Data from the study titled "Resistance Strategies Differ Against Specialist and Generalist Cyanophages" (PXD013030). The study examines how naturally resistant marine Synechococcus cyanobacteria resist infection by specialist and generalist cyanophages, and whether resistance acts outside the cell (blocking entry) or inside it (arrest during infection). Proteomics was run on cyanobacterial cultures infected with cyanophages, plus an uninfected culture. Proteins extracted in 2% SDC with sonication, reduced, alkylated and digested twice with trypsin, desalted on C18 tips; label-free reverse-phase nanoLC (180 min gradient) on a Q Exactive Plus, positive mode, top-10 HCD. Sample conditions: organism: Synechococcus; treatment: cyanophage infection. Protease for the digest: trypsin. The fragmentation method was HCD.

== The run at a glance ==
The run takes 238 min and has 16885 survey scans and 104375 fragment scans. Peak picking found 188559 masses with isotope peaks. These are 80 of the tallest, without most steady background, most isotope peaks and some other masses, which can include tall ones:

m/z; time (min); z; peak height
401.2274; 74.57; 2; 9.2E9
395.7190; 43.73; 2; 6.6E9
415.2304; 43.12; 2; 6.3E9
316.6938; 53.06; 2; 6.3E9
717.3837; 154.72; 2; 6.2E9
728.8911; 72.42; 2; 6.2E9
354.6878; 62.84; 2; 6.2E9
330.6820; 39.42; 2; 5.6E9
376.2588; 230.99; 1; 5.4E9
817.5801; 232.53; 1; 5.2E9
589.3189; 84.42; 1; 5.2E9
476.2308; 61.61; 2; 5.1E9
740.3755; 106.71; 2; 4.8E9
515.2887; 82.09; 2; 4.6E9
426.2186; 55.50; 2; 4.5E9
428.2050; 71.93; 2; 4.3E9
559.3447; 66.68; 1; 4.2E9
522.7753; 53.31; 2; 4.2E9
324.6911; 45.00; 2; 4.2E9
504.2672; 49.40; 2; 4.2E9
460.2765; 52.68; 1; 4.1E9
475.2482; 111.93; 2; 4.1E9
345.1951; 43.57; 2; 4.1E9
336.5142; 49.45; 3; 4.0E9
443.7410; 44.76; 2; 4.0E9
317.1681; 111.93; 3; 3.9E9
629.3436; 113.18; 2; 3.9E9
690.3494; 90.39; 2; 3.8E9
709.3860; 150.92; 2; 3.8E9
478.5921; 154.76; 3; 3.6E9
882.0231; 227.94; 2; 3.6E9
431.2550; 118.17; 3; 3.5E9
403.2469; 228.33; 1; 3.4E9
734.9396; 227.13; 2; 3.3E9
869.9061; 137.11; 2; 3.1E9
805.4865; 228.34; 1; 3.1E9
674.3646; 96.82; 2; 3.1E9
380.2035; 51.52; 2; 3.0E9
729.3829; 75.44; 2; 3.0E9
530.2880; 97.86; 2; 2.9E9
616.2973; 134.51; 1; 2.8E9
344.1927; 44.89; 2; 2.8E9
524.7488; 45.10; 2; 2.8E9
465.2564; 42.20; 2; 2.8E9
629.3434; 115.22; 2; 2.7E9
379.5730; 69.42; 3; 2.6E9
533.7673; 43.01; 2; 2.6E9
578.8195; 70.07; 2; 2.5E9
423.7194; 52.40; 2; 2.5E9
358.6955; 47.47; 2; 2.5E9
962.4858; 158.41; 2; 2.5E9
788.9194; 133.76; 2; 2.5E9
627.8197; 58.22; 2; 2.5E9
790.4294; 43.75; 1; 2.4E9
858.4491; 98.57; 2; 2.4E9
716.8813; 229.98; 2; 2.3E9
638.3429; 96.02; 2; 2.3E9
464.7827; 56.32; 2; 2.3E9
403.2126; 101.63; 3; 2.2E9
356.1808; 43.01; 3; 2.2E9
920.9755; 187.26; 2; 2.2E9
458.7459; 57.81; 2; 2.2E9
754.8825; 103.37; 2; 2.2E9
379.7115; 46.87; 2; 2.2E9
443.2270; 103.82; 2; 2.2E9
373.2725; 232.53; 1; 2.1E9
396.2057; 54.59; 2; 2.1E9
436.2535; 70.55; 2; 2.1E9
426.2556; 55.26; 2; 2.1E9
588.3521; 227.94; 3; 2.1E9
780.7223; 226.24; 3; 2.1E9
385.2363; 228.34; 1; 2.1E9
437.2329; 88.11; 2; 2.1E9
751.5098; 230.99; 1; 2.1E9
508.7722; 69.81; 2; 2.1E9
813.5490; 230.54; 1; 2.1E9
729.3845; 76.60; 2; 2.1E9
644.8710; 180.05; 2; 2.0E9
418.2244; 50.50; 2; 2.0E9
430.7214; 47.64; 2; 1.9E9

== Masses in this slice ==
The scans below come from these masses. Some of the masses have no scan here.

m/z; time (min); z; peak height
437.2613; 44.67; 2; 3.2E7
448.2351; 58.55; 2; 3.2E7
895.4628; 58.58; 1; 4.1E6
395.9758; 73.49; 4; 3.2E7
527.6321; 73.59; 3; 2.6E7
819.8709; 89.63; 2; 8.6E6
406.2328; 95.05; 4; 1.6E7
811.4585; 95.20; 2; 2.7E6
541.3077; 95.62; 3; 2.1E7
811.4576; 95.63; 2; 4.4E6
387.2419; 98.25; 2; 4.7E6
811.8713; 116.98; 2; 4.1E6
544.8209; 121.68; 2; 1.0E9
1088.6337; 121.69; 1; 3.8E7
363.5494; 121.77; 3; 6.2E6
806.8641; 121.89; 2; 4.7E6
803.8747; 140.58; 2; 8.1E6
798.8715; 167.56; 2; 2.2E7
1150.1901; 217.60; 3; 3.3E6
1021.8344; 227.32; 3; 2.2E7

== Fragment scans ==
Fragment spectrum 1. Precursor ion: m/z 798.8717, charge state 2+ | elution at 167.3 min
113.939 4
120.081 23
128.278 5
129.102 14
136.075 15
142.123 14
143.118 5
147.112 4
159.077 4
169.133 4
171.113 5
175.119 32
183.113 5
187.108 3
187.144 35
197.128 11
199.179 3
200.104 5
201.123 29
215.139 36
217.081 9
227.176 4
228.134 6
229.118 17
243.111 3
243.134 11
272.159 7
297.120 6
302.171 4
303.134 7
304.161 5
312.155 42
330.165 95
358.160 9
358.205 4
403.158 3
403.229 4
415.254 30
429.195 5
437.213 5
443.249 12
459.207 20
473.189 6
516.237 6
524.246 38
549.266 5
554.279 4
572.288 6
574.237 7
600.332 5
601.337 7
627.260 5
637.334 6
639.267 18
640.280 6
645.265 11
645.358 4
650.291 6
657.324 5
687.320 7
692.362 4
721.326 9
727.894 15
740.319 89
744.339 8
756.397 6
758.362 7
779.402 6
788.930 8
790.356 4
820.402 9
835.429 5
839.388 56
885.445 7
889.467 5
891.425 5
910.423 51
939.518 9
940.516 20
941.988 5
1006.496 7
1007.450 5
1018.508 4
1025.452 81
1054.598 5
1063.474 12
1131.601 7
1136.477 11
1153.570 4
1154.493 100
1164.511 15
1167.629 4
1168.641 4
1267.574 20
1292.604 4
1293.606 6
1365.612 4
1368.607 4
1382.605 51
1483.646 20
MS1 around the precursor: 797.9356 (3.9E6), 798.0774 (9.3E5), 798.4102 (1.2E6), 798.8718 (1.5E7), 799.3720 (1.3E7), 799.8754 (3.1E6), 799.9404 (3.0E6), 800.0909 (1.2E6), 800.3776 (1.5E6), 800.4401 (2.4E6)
Matches:
1. IN[Deamidated]GFTGDMDELVER, probability 60%
2. INGFTGDMDELVER via the M+1 peak, probability 25%
The extra dalton could be deamidation or an isotope peak.
Ions assigned for the first candidate:
120.081 → imm. F
175.119 → y1
201.123 → a2
229.118 → b2
304.161 → y2
403.229 → y3
437.213 → y7-18^2
645.358 → y5
790.356 → precursor-17^2
891.425 → y7
1063.474 → y9
1164.511 → y10
1368.607 → y12
1483.646 → y13

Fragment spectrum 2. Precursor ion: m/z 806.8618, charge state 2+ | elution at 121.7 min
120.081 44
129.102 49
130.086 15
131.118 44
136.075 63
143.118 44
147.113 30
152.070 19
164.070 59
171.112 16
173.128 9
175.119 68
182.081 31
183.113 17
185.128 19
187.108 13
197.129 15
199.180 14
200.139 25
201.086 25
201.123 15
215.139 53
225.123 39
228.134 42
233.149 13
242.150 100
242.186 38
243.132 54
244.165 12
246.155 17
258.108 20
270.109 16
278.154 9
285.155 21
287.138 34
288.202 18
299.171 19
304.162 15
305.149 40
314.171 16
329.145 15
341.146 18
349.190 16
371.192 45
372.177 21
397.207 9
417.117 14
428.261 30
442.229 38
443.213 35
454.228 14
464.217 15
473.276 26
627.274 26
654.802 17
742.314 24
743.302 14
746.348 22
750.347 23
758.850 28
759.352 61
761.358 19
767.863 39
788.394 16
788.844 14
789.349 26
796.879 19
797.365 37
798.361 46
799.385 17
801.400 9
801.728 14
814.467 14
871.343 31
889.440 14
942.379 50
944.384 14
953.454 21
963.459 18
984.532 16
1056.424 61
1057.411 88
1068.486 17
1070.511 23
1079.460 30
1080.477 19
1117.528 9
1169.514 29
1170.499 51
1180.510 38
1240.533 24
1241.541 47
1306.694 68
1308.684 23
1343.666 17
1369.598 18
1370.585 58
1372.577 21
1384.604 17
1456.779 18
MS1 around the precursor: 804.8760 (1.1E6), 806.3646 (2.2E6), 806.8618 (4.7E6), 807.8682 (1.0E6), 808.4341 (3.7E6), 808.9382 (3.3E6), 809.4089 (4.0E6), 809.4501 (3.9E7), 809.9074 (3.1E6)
Matches:
1. INGFTGDM[Oxidation]DELVER via the M+1 peak, probability 30%
2. IN[Deamidated]GFTGDM[Oxidation]DELVER, probability 20%
The extra dalton could be deamidation or an isotope peak.
Ions assigned for the first candidate:
120.081 → imm. F
175.119 → y1
200.139 → a2
228.134 → b2
285.155 → b3
287.138 → y2-17
304.162 → y2
797.365 → precursor-18^2
1079.460 → y9
1180.510 → y10
1384.604 → y12

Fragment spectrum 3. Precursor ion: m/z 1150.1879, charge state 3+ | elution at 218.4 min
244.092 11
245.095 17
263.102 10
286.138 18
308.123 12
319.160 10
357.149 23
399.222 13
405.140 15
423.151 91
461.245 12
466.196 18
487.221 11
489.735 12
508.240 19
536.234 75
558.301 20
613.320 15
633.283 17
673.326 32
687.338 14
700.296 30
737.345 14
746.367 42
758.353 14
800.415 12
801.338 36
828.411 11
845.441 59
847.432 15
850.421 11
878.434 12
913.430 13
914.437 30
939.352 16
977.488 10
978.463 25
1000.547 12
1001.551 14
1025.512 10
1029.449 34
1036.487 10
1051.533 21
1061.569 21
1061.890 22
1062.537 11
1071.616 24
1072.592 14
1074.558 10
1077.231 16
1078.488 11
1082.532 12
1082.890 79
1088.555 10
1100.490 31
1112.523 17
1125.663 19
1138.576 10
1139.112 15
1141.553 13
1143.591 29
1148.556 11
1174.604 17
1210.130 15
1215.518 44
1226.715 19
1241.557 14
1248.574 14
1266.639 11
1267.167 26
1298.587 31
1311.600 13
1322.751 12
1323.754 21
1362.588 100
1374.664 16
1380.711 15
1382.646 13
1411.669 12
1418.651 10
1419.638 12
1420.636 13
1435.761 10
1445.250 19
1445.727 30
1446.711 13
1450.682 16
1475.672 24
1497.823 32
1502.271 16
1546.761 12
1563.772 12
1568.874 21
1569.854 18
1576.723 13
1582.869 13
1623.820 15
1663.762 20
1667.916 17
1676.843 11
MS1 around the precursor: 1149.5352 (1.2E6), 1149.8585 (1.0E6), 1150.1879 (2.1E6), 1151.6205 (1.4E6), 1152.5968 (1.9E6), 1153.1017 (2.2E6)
Matches: unknown

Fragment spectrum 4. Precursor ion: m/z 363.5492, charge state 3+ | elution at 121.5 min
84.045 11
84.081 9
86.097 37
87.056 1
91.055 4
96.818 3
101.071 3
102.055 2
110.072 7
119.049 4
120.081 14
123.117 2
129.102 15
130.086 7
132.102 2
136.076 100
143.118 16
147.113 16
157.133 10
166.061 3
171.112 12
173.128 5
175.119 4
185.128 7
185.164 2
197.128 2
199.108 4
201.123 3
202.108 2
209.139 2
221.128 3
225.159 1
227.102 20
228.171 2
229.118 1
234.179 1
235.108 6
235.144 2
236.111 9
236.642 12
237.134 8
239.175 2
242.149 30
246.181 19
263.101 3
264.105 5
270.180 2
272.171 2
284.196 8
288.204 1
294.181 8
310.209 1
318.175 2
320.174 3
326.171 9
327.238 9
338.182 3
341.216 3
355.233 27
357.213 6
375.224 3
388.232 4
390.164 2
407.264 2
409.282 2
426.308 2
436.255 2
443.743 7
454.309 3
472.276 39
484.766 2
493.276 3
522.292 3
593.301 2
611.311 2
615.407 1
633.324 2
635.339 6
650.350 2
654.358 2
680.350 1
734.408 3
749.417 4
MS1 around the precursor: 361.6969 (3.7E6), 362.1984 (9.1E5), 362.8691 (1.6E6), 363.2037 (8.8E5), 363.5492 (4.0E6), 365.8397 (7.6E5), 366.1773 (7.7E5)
Matches:
1. AVALVYPEVK, probability 99%
Ions assigned:
84.045 → imm. E-18
84.081 → imm. K-17
86.097 → imm. L/I
102.055 → imm. E
129.102 → y1-18
130.086 → y1-17
136.076 → imm. Y
143.118 → a2
147.113 → y1
157.133 → internal-AL-28
171.112 → b2
185.128 → internal-AL
199.108 → internal-PE-28
201.123 → internal-EV-28
227.102 → internal-PE
228.171 → y2-18
229.118 → internal-EV
236.642 → y4^2
242.149 → b3
246.181 → y2
284.196 → internal-VAL
318.175 → y5^2
326.171 → internal-PEV
327.238 → a4
355.233 → b4
357.213 → y3-18
375.224 → y3
390.164 → internal-YPE
472.276 → y4
635.339 → y5
734.408 → y6

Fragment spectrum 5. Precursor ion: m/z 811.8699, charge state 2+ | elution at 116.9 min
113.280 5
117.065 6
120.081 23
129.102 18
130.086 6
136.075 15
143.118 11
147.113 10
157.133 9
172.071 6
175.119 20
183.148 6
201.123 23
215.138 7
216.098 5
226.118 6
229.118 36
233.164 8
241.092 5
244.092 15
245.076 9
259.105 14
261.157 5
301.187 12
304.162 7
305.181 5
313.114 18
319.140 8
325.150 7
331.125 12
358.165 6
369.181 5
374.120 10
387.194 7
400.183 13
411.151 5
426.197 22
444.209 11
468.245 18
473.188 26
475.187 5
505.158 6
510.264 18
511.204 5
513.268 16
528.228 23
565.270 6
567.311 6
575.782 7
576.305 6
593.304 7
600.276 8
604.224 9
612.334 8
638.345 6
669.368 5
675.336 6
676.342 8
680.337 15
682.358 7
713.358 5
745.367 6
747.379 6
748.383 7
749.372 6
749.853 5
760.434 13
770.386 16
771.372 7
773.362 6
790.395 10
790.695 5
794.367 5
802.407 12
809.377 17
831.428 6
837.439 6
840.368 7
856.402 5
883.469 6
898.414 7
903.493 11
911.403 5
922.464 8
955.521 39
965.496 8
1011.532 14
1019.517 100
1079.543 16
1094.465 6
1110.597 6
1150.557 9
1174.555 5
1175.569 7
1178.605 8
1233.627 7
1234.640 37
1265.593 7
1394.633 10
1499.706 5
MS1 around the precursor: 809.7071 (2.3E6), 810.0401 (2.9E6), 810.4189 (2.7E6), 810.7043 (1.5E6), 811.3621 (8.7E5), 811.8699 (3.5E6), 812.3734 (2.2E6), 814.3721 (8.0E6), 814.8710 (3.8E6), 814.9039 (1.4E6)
Matches:
1. VEEDMPIESGM[Oxidation]LTR, probability 99%
Ions assigned:
175.119 → y1
201.123 → a2
229.118 → b2
358.165 → b3
374.120 → internal-EED
473.188 → b4
505.158 → internal-EEDM
510.264 → y9^2
575.782 → y10^2
593.304 → y5
604.224 → b5
680.337 → y6
809.377 → y7
922.464 → y8
955.521 → y9-64
1019.517 → y9
1150.557 → y10
1265.593 → y11
1394.633 → y12

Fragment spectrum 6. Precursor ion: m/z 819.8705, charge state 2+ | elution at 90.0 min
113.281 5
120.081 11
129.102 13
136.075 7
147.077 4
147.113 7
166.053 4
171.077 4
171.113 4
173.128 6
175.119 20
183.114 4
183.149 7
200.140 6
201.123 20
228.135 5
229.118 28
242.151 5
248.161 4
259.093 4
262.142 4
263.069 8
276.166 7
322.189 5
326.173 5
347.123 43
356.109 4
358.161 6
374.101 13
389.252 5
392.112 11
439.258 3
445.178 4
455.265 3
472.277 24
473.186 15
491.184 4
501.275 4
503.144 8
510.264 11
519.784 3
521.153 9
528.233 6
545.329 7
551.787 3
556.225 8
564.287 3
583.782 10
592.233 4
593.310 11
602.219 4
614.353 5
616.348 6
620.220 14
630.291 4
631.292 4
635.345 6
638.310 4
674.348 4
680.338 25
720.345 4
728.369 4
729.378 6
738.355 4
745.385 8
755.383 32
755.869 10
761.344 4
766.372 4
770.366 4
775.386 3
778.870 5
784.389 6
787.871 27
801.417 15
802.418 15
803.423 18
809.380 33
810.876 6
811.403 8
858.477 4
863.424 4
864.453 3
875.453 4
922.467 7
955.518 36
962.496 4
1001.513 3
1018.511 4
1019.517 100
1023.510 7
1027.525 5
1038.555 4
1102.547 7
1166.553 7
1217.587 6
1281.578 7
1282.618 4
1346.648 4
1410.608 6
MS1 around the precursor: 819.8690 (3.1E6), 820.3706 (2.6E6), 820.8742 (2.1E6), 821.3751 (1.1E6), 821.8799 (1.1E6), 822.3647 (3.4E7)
Relative to scan 5, the neutral mass is about 16.00 Da heavier. Recurring here: scan 5's b4, y1, y5, y6, y7, y8, y9 and y9^2. Shifted by that mass, divided by the ion's charge: scan 5's b5 to 620.220, y10 to 1166.553, y10^2 to 583.782, y11 to 1281.578, y12 to 1410.608.
Matches:
1. VEEDM[Oxidation]PIESGM[Oxidation]LTR, probability 99%
Ions assigned:
175.119 → y1
201.123 → a2
229.118 → b2
276.166 → y2
358.161 → b3
374.101 → internal-EDM[Oxidation]-18
389.252 → y3
392.112 → internal-EDM[Oxidation]
473.186 → b4
510.264 → y9^2
521.153 → internal-EEDM[Oxidation]
556.225 → b5-64
583.782 → y10^2
593.310 → y5
602.219 → b5-18
620.220 → b5
680.338 → y6
745.385 → y7-64
787.871 → precursor-64^2
809.380 → y7
810.876 → precursor-18^2
922.467 → y8
955.518 → y9-64
1001.513 → y9-18
1019.517 → y9
1102.547 → y10-64
1166.553 → y10
1217.587 → y11-64
1281.578 → y11
1410.608 → y12

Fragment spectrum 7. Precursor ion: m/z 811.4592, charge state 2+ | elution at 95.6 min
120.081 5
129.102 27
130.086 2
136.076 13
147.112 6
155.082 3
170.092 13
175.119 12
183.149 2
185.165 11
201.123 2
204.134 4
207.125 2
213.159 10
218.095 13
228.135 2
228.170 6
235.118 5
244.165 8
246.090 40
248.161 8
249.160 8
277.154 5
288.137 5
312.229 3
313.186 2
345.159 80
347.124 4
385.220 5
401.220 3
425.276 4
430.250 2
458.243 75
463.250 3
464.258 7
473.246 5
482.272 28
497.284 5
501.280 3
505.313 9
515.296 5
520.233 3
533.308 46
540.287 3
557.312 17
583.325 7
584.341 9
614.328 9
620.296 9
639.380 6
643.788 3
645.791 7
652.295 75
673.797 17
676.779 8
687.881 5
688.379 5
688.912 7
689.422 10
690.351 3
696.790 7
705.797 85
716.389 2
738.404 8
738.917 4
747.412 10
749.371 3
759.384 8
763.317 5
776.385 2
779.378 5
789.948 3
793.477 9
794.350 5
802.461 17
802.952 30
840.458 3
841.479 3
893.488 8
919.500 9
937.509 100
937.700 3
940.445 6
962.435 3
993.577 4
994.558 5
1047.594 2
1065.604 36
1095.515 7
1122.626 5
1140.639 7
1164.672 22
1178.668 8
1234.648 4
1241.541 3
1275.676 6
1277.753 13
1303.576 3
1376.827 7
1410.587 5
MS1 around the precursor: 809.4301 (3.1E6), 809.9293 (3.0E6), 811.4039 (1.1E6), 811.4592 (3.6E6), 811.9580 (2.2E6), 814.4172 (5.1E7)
Matches:
1. [Carbamidomethyl]-GMVLVKPGSITPHTK, probability 45%
2. GM[Carbamidomethyl]VLVKPGSITPHTK, probability 20%
The fragments leave the site open.
Ions assigned for the first candidate:
129.102 → y1-18
130.086 → y1-17
147.112 → y1
155.082 → internal-PG
185.165 → internal-VL-28
201.123 → internal-SI
207.125 → internal-PH-28
213.159 → internal-VL
218.095 → a2
228.170 → internal-VK
235.118 → internal-PH
246.090 → b2
248.161 → y2
312.229 → internal-VLV
345.159 → b3
385.220 → y3
430.250 → a4
458.243 → b4
464.258 → y4-18
482.272 → y4
533.308 → y10^2
557.312 → b5
583.325 → y5
639.380 → y12^2
687.881 → b13^2
688.379 → b13^2 isotope
688.912 → y13^2
738.404 → b14^2
802.461 → precursor-18^2
802.952 → precursor-17^2
840.458 → y8
919.500 → y9-18
937.509 → y9
1047.594 → y10-18
1065.604 → y10
1122.626 → b11-18
1140.639 → b11
1164.672 → y11
1277.753 → y12
1376.827 → y13

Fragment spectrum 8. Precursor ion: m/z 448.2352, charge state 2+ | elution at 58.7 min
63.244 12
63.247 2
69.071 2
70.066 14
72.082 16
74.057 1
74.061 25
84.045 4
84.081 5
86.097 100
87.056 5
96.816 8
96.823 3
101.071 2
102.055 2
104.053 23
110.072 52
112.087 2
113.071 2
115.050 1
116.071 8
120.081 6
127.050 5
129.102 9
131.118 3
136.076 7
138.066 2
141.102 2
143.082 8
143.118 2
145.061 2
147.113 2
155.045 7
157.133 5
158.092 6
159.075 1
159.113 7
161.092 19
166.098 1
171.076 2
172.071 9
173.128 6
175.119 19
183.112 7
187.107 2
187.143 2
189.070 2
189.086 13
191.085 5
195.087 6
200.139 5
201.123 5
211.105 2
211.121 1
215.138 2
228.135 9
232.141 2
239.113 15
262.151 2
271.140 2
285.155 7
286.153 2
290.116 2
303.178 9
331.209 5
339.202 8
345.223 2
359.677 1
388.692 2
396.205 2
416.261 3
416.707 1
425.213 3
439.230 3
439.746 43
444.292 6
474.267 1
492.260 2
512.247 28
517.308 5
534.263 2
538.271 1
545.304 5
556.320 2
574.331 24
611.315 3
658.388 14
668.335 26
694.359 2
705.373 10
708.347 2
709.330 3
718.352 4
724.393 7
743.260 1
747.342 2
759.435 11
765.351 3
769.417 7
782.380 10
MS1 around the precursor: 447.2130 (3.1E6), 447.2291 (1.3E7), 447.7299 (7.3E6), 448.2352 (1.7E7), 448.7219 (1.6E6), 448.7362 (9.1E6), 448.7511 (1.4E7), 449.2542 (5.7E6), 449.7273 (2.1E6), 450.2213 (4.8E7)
Matches:
1. INGVSYSR, probability 99%
Ions assigned:
72.082 → imm. V
86.097 → imm. L/I
87.056 → imm. N
112.087 → imm. R-17
136.076 → imm. Y
158.092 → y1-17
175.119 → y1
200.139 → a2
211.105 → b2-17
228.135 → b2
262.151 → y2
271.140 → internal-NGV
285.155 → b3
425.213 → y3
439.230 → precursor-18^2
512.247 → y4
611.315 → y5
668.335 → y6
765.351 → y7-17
782.380 → y7
Another precursor seems to contribute: TSMGTLGAR, 2+, precursor 447.23. Ions: b2 189.086, y3 303.178, y4 416.261, y5 517.308, y6 574.331, y7 705.373

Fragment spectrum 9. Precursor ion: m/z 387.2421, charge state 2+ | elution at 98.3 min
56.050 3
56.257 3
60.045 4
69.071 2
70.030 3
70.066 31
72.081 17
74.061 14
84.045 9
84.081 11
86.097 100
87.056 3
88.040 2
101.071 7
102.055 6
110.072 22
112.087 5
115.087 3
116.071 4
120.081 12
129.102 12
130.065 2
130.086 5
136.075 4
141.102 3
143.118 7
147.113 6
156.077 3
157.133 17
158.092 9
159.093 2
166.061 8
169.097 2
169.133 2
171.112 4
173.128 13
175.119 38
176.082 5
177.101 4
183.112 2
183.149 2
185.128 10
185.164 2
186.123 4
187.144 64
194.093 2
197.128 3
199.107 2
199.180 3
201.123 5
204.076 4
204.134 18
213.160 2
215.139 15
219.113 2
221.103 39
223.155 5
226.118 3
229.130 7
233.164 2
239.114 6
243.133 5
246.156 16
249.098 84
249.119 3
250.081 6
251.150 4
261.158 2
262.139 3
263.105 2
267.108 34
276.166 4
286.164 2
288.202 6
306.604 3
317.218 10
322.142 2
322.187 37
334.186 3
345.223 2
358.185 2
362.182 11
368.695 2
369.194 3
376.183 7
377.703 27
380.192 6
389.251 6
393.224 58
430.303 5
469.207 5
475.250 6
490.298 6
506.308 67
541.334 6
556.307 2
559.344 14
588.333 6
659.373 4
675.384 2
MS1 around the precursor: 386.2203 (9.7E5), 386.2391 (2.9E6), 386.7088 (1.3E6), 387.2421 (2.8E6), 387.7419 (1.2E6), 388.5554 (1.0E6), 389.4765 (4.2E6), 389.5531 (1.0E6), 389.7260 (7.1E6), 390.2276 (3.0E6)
Matches:
1. TILEGLK, probability 60%
Ions assigned:
74.061 → a1
84.045 → imm. E-18
84.081 → imm. K-17
86.097 → imm. L/I
102.055 → imm. E
129.102 → y1-18
130.086 → y1-17
147.113 → y1
187.144 → a2
197.128 → b2-18
215.139 → b2
317.218 → y3
541.334 → y5-18
559.344 → y5

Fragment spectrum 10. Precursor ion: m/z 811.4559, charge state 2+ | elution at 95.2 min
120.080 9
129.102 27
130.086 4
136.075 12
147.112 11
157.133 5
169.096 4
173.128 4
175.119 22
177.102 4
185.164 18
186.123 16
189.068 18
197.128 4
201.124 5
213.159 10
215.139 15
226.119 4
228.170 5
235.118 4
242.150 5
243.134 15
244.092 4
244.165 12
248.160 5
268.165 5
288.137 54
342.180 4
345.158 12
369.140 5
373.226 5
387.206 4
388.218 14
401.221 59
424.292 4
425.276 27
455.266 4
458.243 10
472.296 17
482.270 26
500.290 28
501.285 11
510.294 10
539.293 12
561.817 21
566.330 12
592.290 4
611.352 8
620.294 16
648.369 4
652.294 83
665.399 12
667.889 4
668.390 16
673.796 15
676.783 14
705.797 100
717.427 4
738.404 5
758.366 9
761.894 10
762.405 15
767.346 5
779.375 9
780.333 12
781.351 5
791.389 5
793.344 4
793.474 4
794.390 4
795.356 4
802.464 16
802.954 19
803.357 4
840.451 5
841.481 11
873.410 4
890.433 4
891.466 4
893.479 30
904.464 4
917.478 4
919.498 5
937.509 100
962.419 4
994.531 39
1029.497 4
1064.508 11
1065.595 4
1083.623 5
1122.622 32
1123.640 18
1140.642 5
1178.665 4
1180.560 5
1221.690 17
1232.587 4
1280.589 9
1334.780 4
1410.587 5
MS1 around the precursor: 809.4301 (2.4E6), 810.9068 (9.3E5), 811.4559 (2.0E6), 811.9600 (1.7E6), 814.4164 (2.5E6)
Matches:
1. GMVLVK[Carbamidomethyl]PGSITPHTK, probability 70%
Ions assigned:
129.102 → y1-18
130.086 → y1-17
147.112 → y1
189.068 → b2
248.160 → y2
288.137 → b3
373.226 → a4
401.221 → b4
472.296 → a5
482.270 → y4
500.290 → b5
561.817 → y10^2
611.352 → y11^2
667.889 → y12^2
717.427 → y13^2
738.404 → b14^2
840.451 → y8
919.498 → y9-18
937.509 → y9
1122.622 → y10
1140.642 → b11
1221.690 → y11
1334.780 → y12

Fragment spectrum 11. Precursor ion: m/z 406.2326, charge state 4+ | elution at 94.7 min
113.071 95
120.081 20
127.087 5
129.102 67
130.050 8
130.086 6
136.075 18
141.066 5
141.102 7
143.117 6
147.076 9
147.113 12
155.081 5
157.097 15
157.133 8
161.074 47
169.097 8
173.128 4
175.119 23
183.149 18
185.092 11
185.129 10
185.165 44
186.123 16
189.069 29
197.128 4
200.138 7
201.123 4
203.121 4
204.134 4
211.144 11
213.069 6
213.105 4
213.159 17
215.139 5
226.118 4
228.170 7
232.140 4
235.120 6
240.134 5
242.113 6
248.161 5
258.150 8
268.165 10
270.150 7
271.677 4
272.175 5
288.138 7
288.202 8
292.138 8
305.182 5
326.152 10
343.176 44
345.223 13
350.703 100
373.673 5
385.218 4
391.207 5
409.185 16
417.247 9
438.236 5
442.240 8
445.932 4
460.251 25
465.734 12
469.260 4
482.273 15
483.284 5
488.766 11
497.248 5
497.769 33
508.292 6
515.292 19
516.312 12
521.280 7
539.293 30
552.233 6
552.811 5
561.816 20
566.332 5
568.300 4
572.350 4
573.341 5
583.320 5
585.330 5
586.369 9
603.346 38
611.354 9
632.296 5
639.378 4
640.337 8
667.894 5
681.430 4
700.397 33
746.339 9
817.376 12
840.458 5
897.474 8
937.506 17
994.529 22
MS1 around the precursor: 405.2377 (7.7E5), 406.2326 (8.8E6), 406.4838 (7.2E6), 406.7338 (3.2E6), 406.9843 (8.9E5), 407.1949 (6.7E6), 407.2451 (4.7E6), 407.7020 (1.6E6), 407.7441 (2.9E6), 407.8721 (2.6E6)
Matches:
1. GMVLVKPGSITPH[Carbamidomethyl]TK, probability 70%
Ions assigned:
129.102 → y1-18
130.086 → y1-17
147.113 → y1
161.074 → a2
189.069 → b2
242.113 → internal-PGS
248.161 → y2
270.150 → y4^2
288.138 → b3
442.240 → y3
488.766 → y9-18^2
497.769 → y9^2
521.280 → y4-18
539.293 → y4
552.811 → y10-18^2
561.816 → y10^2
611.354 → y11^2
640.337 → y5
667.894 → y12^2
840.458 → y7
897.474 → y8
994.529 → y9

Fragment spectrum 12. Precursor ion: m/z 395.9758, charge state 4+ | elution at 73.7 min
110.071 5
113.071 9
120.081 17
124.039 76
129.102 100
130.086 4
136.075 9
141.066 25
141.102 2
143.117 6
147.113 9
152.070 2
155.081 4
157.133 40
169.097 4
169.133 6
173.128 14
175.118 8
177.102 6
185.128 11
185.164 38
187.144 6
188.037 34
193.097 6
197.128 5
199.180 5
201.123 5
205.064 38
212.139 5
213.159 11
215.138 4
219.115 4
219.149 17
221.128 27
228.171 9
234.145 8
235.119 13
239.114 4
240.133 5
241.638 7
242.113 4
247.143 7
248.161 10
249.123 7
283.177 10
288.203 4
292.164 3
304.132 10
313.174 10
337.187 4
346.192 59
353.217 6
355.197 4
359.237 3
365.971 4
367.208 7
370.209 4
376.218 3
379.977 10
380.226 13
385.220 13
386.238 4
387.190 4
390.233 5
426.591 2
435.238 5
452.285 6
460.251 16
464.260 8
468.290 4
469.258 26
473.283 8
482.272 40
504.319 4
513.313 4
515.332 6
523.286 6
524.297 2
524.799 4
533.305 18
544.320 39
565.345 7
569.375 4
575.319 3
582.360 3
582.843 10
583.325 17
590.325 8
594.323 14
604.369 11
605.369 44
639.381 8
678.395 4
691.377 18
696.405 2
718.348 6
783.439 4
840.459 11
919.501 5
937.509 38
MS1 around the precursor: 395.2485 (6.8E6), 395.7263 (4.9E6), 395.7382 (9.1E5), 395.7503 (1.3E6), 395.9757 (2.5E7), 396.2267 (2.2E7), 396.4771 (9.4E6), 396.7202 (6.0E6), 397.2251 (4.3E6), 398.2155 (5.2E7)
Matches:
1. GM[Oxidation]VLVKPGSITPHTK, probability 99%
Ions assigned:
110.071 → imm. H
129.102 → y1-18
130.086 → y1-17
141.066 → b2-64
147.113 → y1
205.064 → b2
240.133 → b3-64
241.638 → y4^2
242.113 → internal-PGS
248.161 → y2
283.177 → internal-KPG
292.164 → y5^2
304.132 → b3
313.174 → y9^3
353.217 → b4-64
355.197 → internal-PGSI
367.208 → y3-18
370.209 → internal-KPGS
379.977 → precursor-64^4
380.226 → precursor-64^4 isotope
385.220 → y3
426.591 → y12^3
452.285 → b5-64
460.251 → y9-18^2
464.260 → y4-18
469.258 → y9^2
482.272 → y4
524.297 → y10-18^2
533.305 → y10^2
582.843 → y11^2
583.325 → y5
590.325 → b12-17^2
639.381 → y12^2
678.395 → y6-18
696.405 → y6
783.439 → y7
840.459 → y8
919.501 → y9-18
937.509 → y9

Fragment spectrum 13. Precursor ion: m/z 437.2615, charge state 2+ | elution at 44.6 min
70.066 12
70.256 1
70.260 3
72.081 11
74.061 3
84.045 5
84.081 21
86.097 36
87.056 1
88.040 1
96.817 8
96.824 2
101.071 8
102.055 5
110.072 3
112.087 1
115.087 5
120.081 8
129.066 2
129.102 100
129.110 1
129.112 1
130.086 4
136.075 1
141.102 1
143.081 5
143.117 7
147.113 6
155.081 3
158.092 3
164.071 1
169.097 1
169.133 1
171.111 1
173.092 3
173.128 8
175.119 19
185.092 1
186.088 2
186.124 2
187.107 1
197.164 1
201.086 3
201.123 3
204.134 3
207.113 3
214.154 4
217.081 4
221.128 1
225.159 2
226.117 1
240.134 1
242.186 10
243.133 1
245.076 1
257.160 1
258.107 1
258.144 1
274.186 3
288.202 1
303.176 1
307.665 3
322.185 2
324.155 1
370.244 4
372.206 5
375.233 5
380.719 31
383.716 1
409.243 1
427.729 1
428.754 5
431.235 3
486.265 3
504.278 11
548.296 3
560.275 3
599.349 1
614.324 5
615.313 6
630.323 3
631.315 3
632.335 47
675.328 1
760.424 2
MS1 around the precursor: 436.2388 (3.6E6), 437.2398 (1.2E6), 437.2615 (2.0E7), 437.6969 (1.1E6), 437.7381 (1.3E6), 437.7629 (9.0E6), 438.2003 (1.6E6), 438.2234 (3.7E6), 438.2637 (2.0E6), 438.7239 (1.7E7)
Matches:
1. LKQESLR, probability 99%
Ions assigned:
84.045 → imm. E-18
84.081 → imm. K-17
86.097 → imm. L/I
101.071 → imm. Q
102.055 → imm. E
112.087 → imm. R-17
129.112 → imm. R
158.092 → y1-17
175.119 → y1
225.159 → b2-17
242.186 → b2
288.202 → y2
307.665 → y5-18^2
370.244 → b3
372.206 → y6-17^2
375.233 → y3
380.719 → y6^2
486.265 → y4-18
504.278 → y4
614.324 → y5-18
615.313 → y5-17
632.335 → y5
760.424 → y6

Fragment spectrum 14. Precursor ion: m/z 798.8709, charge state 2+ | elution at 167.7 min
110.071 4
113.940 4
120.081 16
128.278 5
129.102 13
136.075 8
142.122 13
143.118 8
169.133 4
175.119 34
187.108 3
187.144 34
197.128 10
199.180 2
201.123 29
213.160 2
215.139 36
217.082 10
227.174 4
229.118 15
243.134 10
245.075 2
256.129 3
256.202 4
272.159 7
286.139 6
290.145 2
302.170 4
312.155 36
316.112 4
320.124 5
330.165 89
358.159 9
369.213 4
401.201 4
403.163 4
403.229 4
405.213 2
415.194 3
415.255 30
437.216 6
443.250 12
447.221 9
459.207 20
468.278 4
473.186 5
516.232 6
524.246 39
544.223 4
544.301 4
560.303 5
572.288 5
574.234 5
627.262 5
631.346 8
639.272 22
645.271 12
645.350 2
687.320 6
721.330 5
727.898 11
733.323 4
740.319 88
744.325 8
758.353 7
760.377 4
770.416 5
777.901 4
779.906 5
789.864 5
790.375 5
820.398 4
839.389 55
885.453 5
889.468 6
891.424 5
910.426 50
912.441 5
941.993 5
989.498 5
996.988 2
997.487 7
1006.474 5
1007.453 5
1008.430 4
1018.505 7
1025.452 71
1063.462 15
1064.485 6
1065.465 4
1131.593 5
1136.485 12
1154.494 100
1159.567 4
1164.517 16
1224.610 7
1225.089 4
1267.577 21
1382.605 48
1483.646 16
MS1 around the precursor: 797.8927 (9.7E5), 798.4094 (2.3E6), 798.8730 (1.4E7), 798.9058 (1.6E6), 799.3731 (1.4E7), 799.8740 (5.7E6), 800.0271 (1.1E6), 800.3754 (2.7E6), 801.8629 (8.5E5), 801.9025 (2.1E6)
Matches:
1. IN[Deamidated]GFTGDMDELVER, probability 70%
Ions assigned:
120.081 → imm. F
175.119 → y1
201.123 → a2
229.118 → b2
286.139 → b3
403.229 → y3
415.194 → b4-18
437.216 → y7-18^2
645.350 → y5
733.323 → y13-18^2
760.377 → y6
789.864 → precursor-18^2
891.424 → y7
1063.462 → y9
1164.517 → y10
1483.646 → y13

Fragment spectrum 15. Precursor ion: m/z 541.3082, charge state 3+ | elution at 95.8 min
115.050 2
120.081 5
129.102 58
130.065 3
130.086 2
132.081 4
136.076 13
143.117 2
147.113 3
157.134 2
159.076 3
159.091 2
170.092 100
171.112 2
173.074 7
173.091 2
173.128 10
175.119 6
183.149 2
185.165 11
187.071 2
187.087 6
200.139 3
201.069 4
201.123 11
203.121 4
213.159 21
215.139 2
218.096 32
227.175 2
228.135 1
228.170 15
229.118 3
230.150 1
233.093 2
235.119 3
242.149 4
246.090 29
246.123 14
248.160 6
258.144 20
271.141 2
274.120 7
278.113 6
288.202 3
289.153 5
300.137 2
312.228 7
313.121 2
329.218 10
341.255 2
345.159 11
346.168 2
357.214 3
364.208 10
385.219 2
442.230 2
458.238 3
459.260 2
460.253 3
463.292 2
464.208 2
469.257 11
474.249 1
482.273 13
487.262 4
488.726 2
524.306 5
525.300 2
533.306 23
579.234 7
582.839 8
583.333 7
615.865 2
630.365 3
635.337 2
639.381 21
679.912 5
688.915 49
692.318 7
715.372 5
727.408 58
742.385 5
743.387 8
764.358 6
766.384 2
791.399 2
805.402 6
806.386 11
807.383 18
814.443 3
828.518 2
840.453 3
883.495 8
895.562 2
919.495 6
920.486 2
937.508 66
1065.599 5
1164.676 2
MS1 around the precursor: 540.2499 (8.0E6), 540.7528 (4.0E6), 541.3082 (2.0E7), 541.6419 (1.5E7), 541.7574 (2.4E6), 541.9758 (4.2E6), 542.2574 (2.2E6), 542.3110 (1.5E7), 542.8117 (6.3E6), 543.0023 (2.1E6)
Compared with scan 12, the neutral mass is about 41.03 Da heavier. Recurring here: scan 12's y3, y4, y8, y9, y9^2, y10^2, y11^2 and y12^2. Moved by the same mass: scan 12's b2 to 246.090, b3 to 345.159.
Matches:
1. [Carbamidomethyl]-GMVLVKPGSITPHTK, probability 70%
2. GM[Carbamidomethyl]VLVKPGSITPHTK, probability 10%
The fragments leave the site open.
Ions assigned for the first candidate:
115.050 → b1
129.102 → y1-18
130.086 → y1-17
147.113 → y1
218.096 → a2
230.150 → y2-18
246.090 → b2
248.160 → y2
258.144 → internal-GSI
312.228 → internal-VLV
341.255 → internal-LVK
345.159 → b3
385.219 → y3
458.238 → b4
460.253 → y9-18^2
469.257 → y9^2
482.273 → y4
533.306 → y10^2
582.839 → y11^2
639.381 → y12^2
679.912 → y13-18^2
688.915 → y13^2
840.453 → y8
919.495 → y9-18
920.486 → y9-17
937.508 → y9
1065.599 → y10
1164.676 → y11

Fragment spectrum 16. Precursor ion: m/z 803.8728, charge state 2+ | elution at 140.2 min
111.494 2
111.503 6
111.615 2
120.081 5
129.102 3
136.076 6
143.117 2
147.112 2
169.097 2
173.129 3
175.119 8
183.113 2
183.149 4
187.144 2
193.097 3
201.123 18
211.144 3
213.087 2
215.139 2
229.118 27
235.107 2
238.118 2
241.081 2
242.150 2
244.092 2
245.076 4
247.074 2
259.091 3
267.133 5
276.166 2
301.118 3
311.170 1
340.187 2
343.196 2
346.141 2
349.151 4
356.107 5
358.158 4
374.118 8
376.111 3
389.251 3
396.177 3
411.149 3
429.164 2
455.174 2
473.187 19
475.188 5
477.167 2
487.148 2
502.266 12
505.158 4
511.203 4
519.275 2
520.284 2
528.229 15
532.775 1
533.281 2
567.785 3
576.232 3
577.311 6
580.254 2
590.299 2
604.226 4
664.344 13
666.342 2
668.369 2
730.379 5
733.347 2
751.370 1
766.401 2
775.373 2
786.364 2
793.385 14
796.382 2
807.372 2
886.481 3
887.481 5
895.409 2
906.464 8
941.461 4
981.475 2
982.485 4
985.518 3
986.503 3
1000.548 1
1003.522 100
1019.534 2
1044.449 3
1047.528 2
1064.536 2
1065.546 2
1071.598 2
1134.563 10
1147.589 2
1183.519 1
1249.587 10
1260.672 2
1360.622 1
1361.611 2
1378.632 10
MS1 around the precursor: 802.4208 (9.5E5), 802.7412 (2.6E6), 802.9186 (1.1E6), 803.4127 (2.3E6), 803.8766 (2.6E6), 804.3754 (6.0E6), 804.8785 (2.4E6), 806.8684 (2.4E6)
Against scan 5, the neutral mass is about 15.99 Da lighter. The peaks in common include scan 5's b2, b3, b4, b5 and y1. Shifted by that mass: scan 5's y5 to 577.311, y6 to 664.344, y7 to 793.385, y8 to 906.464, y9 to 1003.522.
Matches:
1. VEEDMPIESGMLTR, probability 99%
Ions assigned:
175.119 → y1
183.149 → internal-PI-28
187.144 → internal-LT-28
201.123 → a2
211.144 → internal-PI
215.139 → internal-LT
229.118 → b2
241.081 → internal-EE-18
245.076 → internal-ED
247.074 → internal-DM
259.091 → internal-EE
276.166 → y2
340.187 → internal-PIE
356.107 → internal-EED-18
358.158 → b3
374.118 → internal-EED
389.251 → y3
455.174 → b4-18
473.187 → b4
502.266 → y9^2
505.158 → internal-EEDM
567.785 → y10^2
576.232 → a5
577.311 → y5
604.226 → b5
664.344 → y6
775.373 → y7-18
793.385 → y7
906.464 → y8
985.518 → y9-18
986.503 → y9-17
1003.522 → y9
1134.563 → y10
1249.587 → y11
1360.622 → y12-18
1361.611 → y12-17
1378.632 → y12

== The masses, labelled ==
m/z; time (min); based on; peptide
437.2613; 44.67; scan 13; LKQESLR
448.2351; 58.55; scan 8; INGVSYSR
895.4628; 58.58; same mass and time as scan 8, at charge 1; INGVSYSR
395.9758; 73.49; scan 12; GM[Oxidation]VLVKPGSITPHTK
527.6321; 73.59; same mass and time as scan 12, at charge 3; GM[Oxidation]VLVKPGSITPHTK
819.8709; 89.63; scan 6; VEEDM[Oxidation]PIESGM[Oxidation]LTR
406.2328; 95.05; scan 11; GMVLVKPGSITPH[Carbamidomethyl]TK (uncertain)
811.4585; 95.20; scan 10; GMVLVK[Carbamidomethyl]PGSITPHTK (uncertain)
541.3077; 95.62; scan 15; [Carbamidomethyl]-GMVLVKPGSITPHTK (uncertain)
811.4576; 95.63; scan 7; [Carbamidomethyl]-GMVLVKPGSITPHTK (only a guess)
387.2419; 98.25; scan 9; TILEGLK (uncertain)
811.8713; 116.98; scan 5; VEEDMPIESGM[Oxidation]LTR
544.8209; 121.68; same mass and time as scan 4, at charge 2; AVALVYPEVK
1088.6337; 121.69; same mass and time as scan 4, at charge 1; AVALVYPEVK
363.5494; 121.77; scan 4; AVALVYPEVK
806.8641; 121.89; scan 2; INGFTGDM[Oxidation]DELVER via the M+1 peak (only a guess)
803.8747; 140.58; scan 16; VEEDMPIESGMLTR
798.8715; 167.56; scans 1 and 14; IN[Deamidated]GFTGDMDELVER (uncertain)
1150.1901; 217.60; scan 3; unlabelled
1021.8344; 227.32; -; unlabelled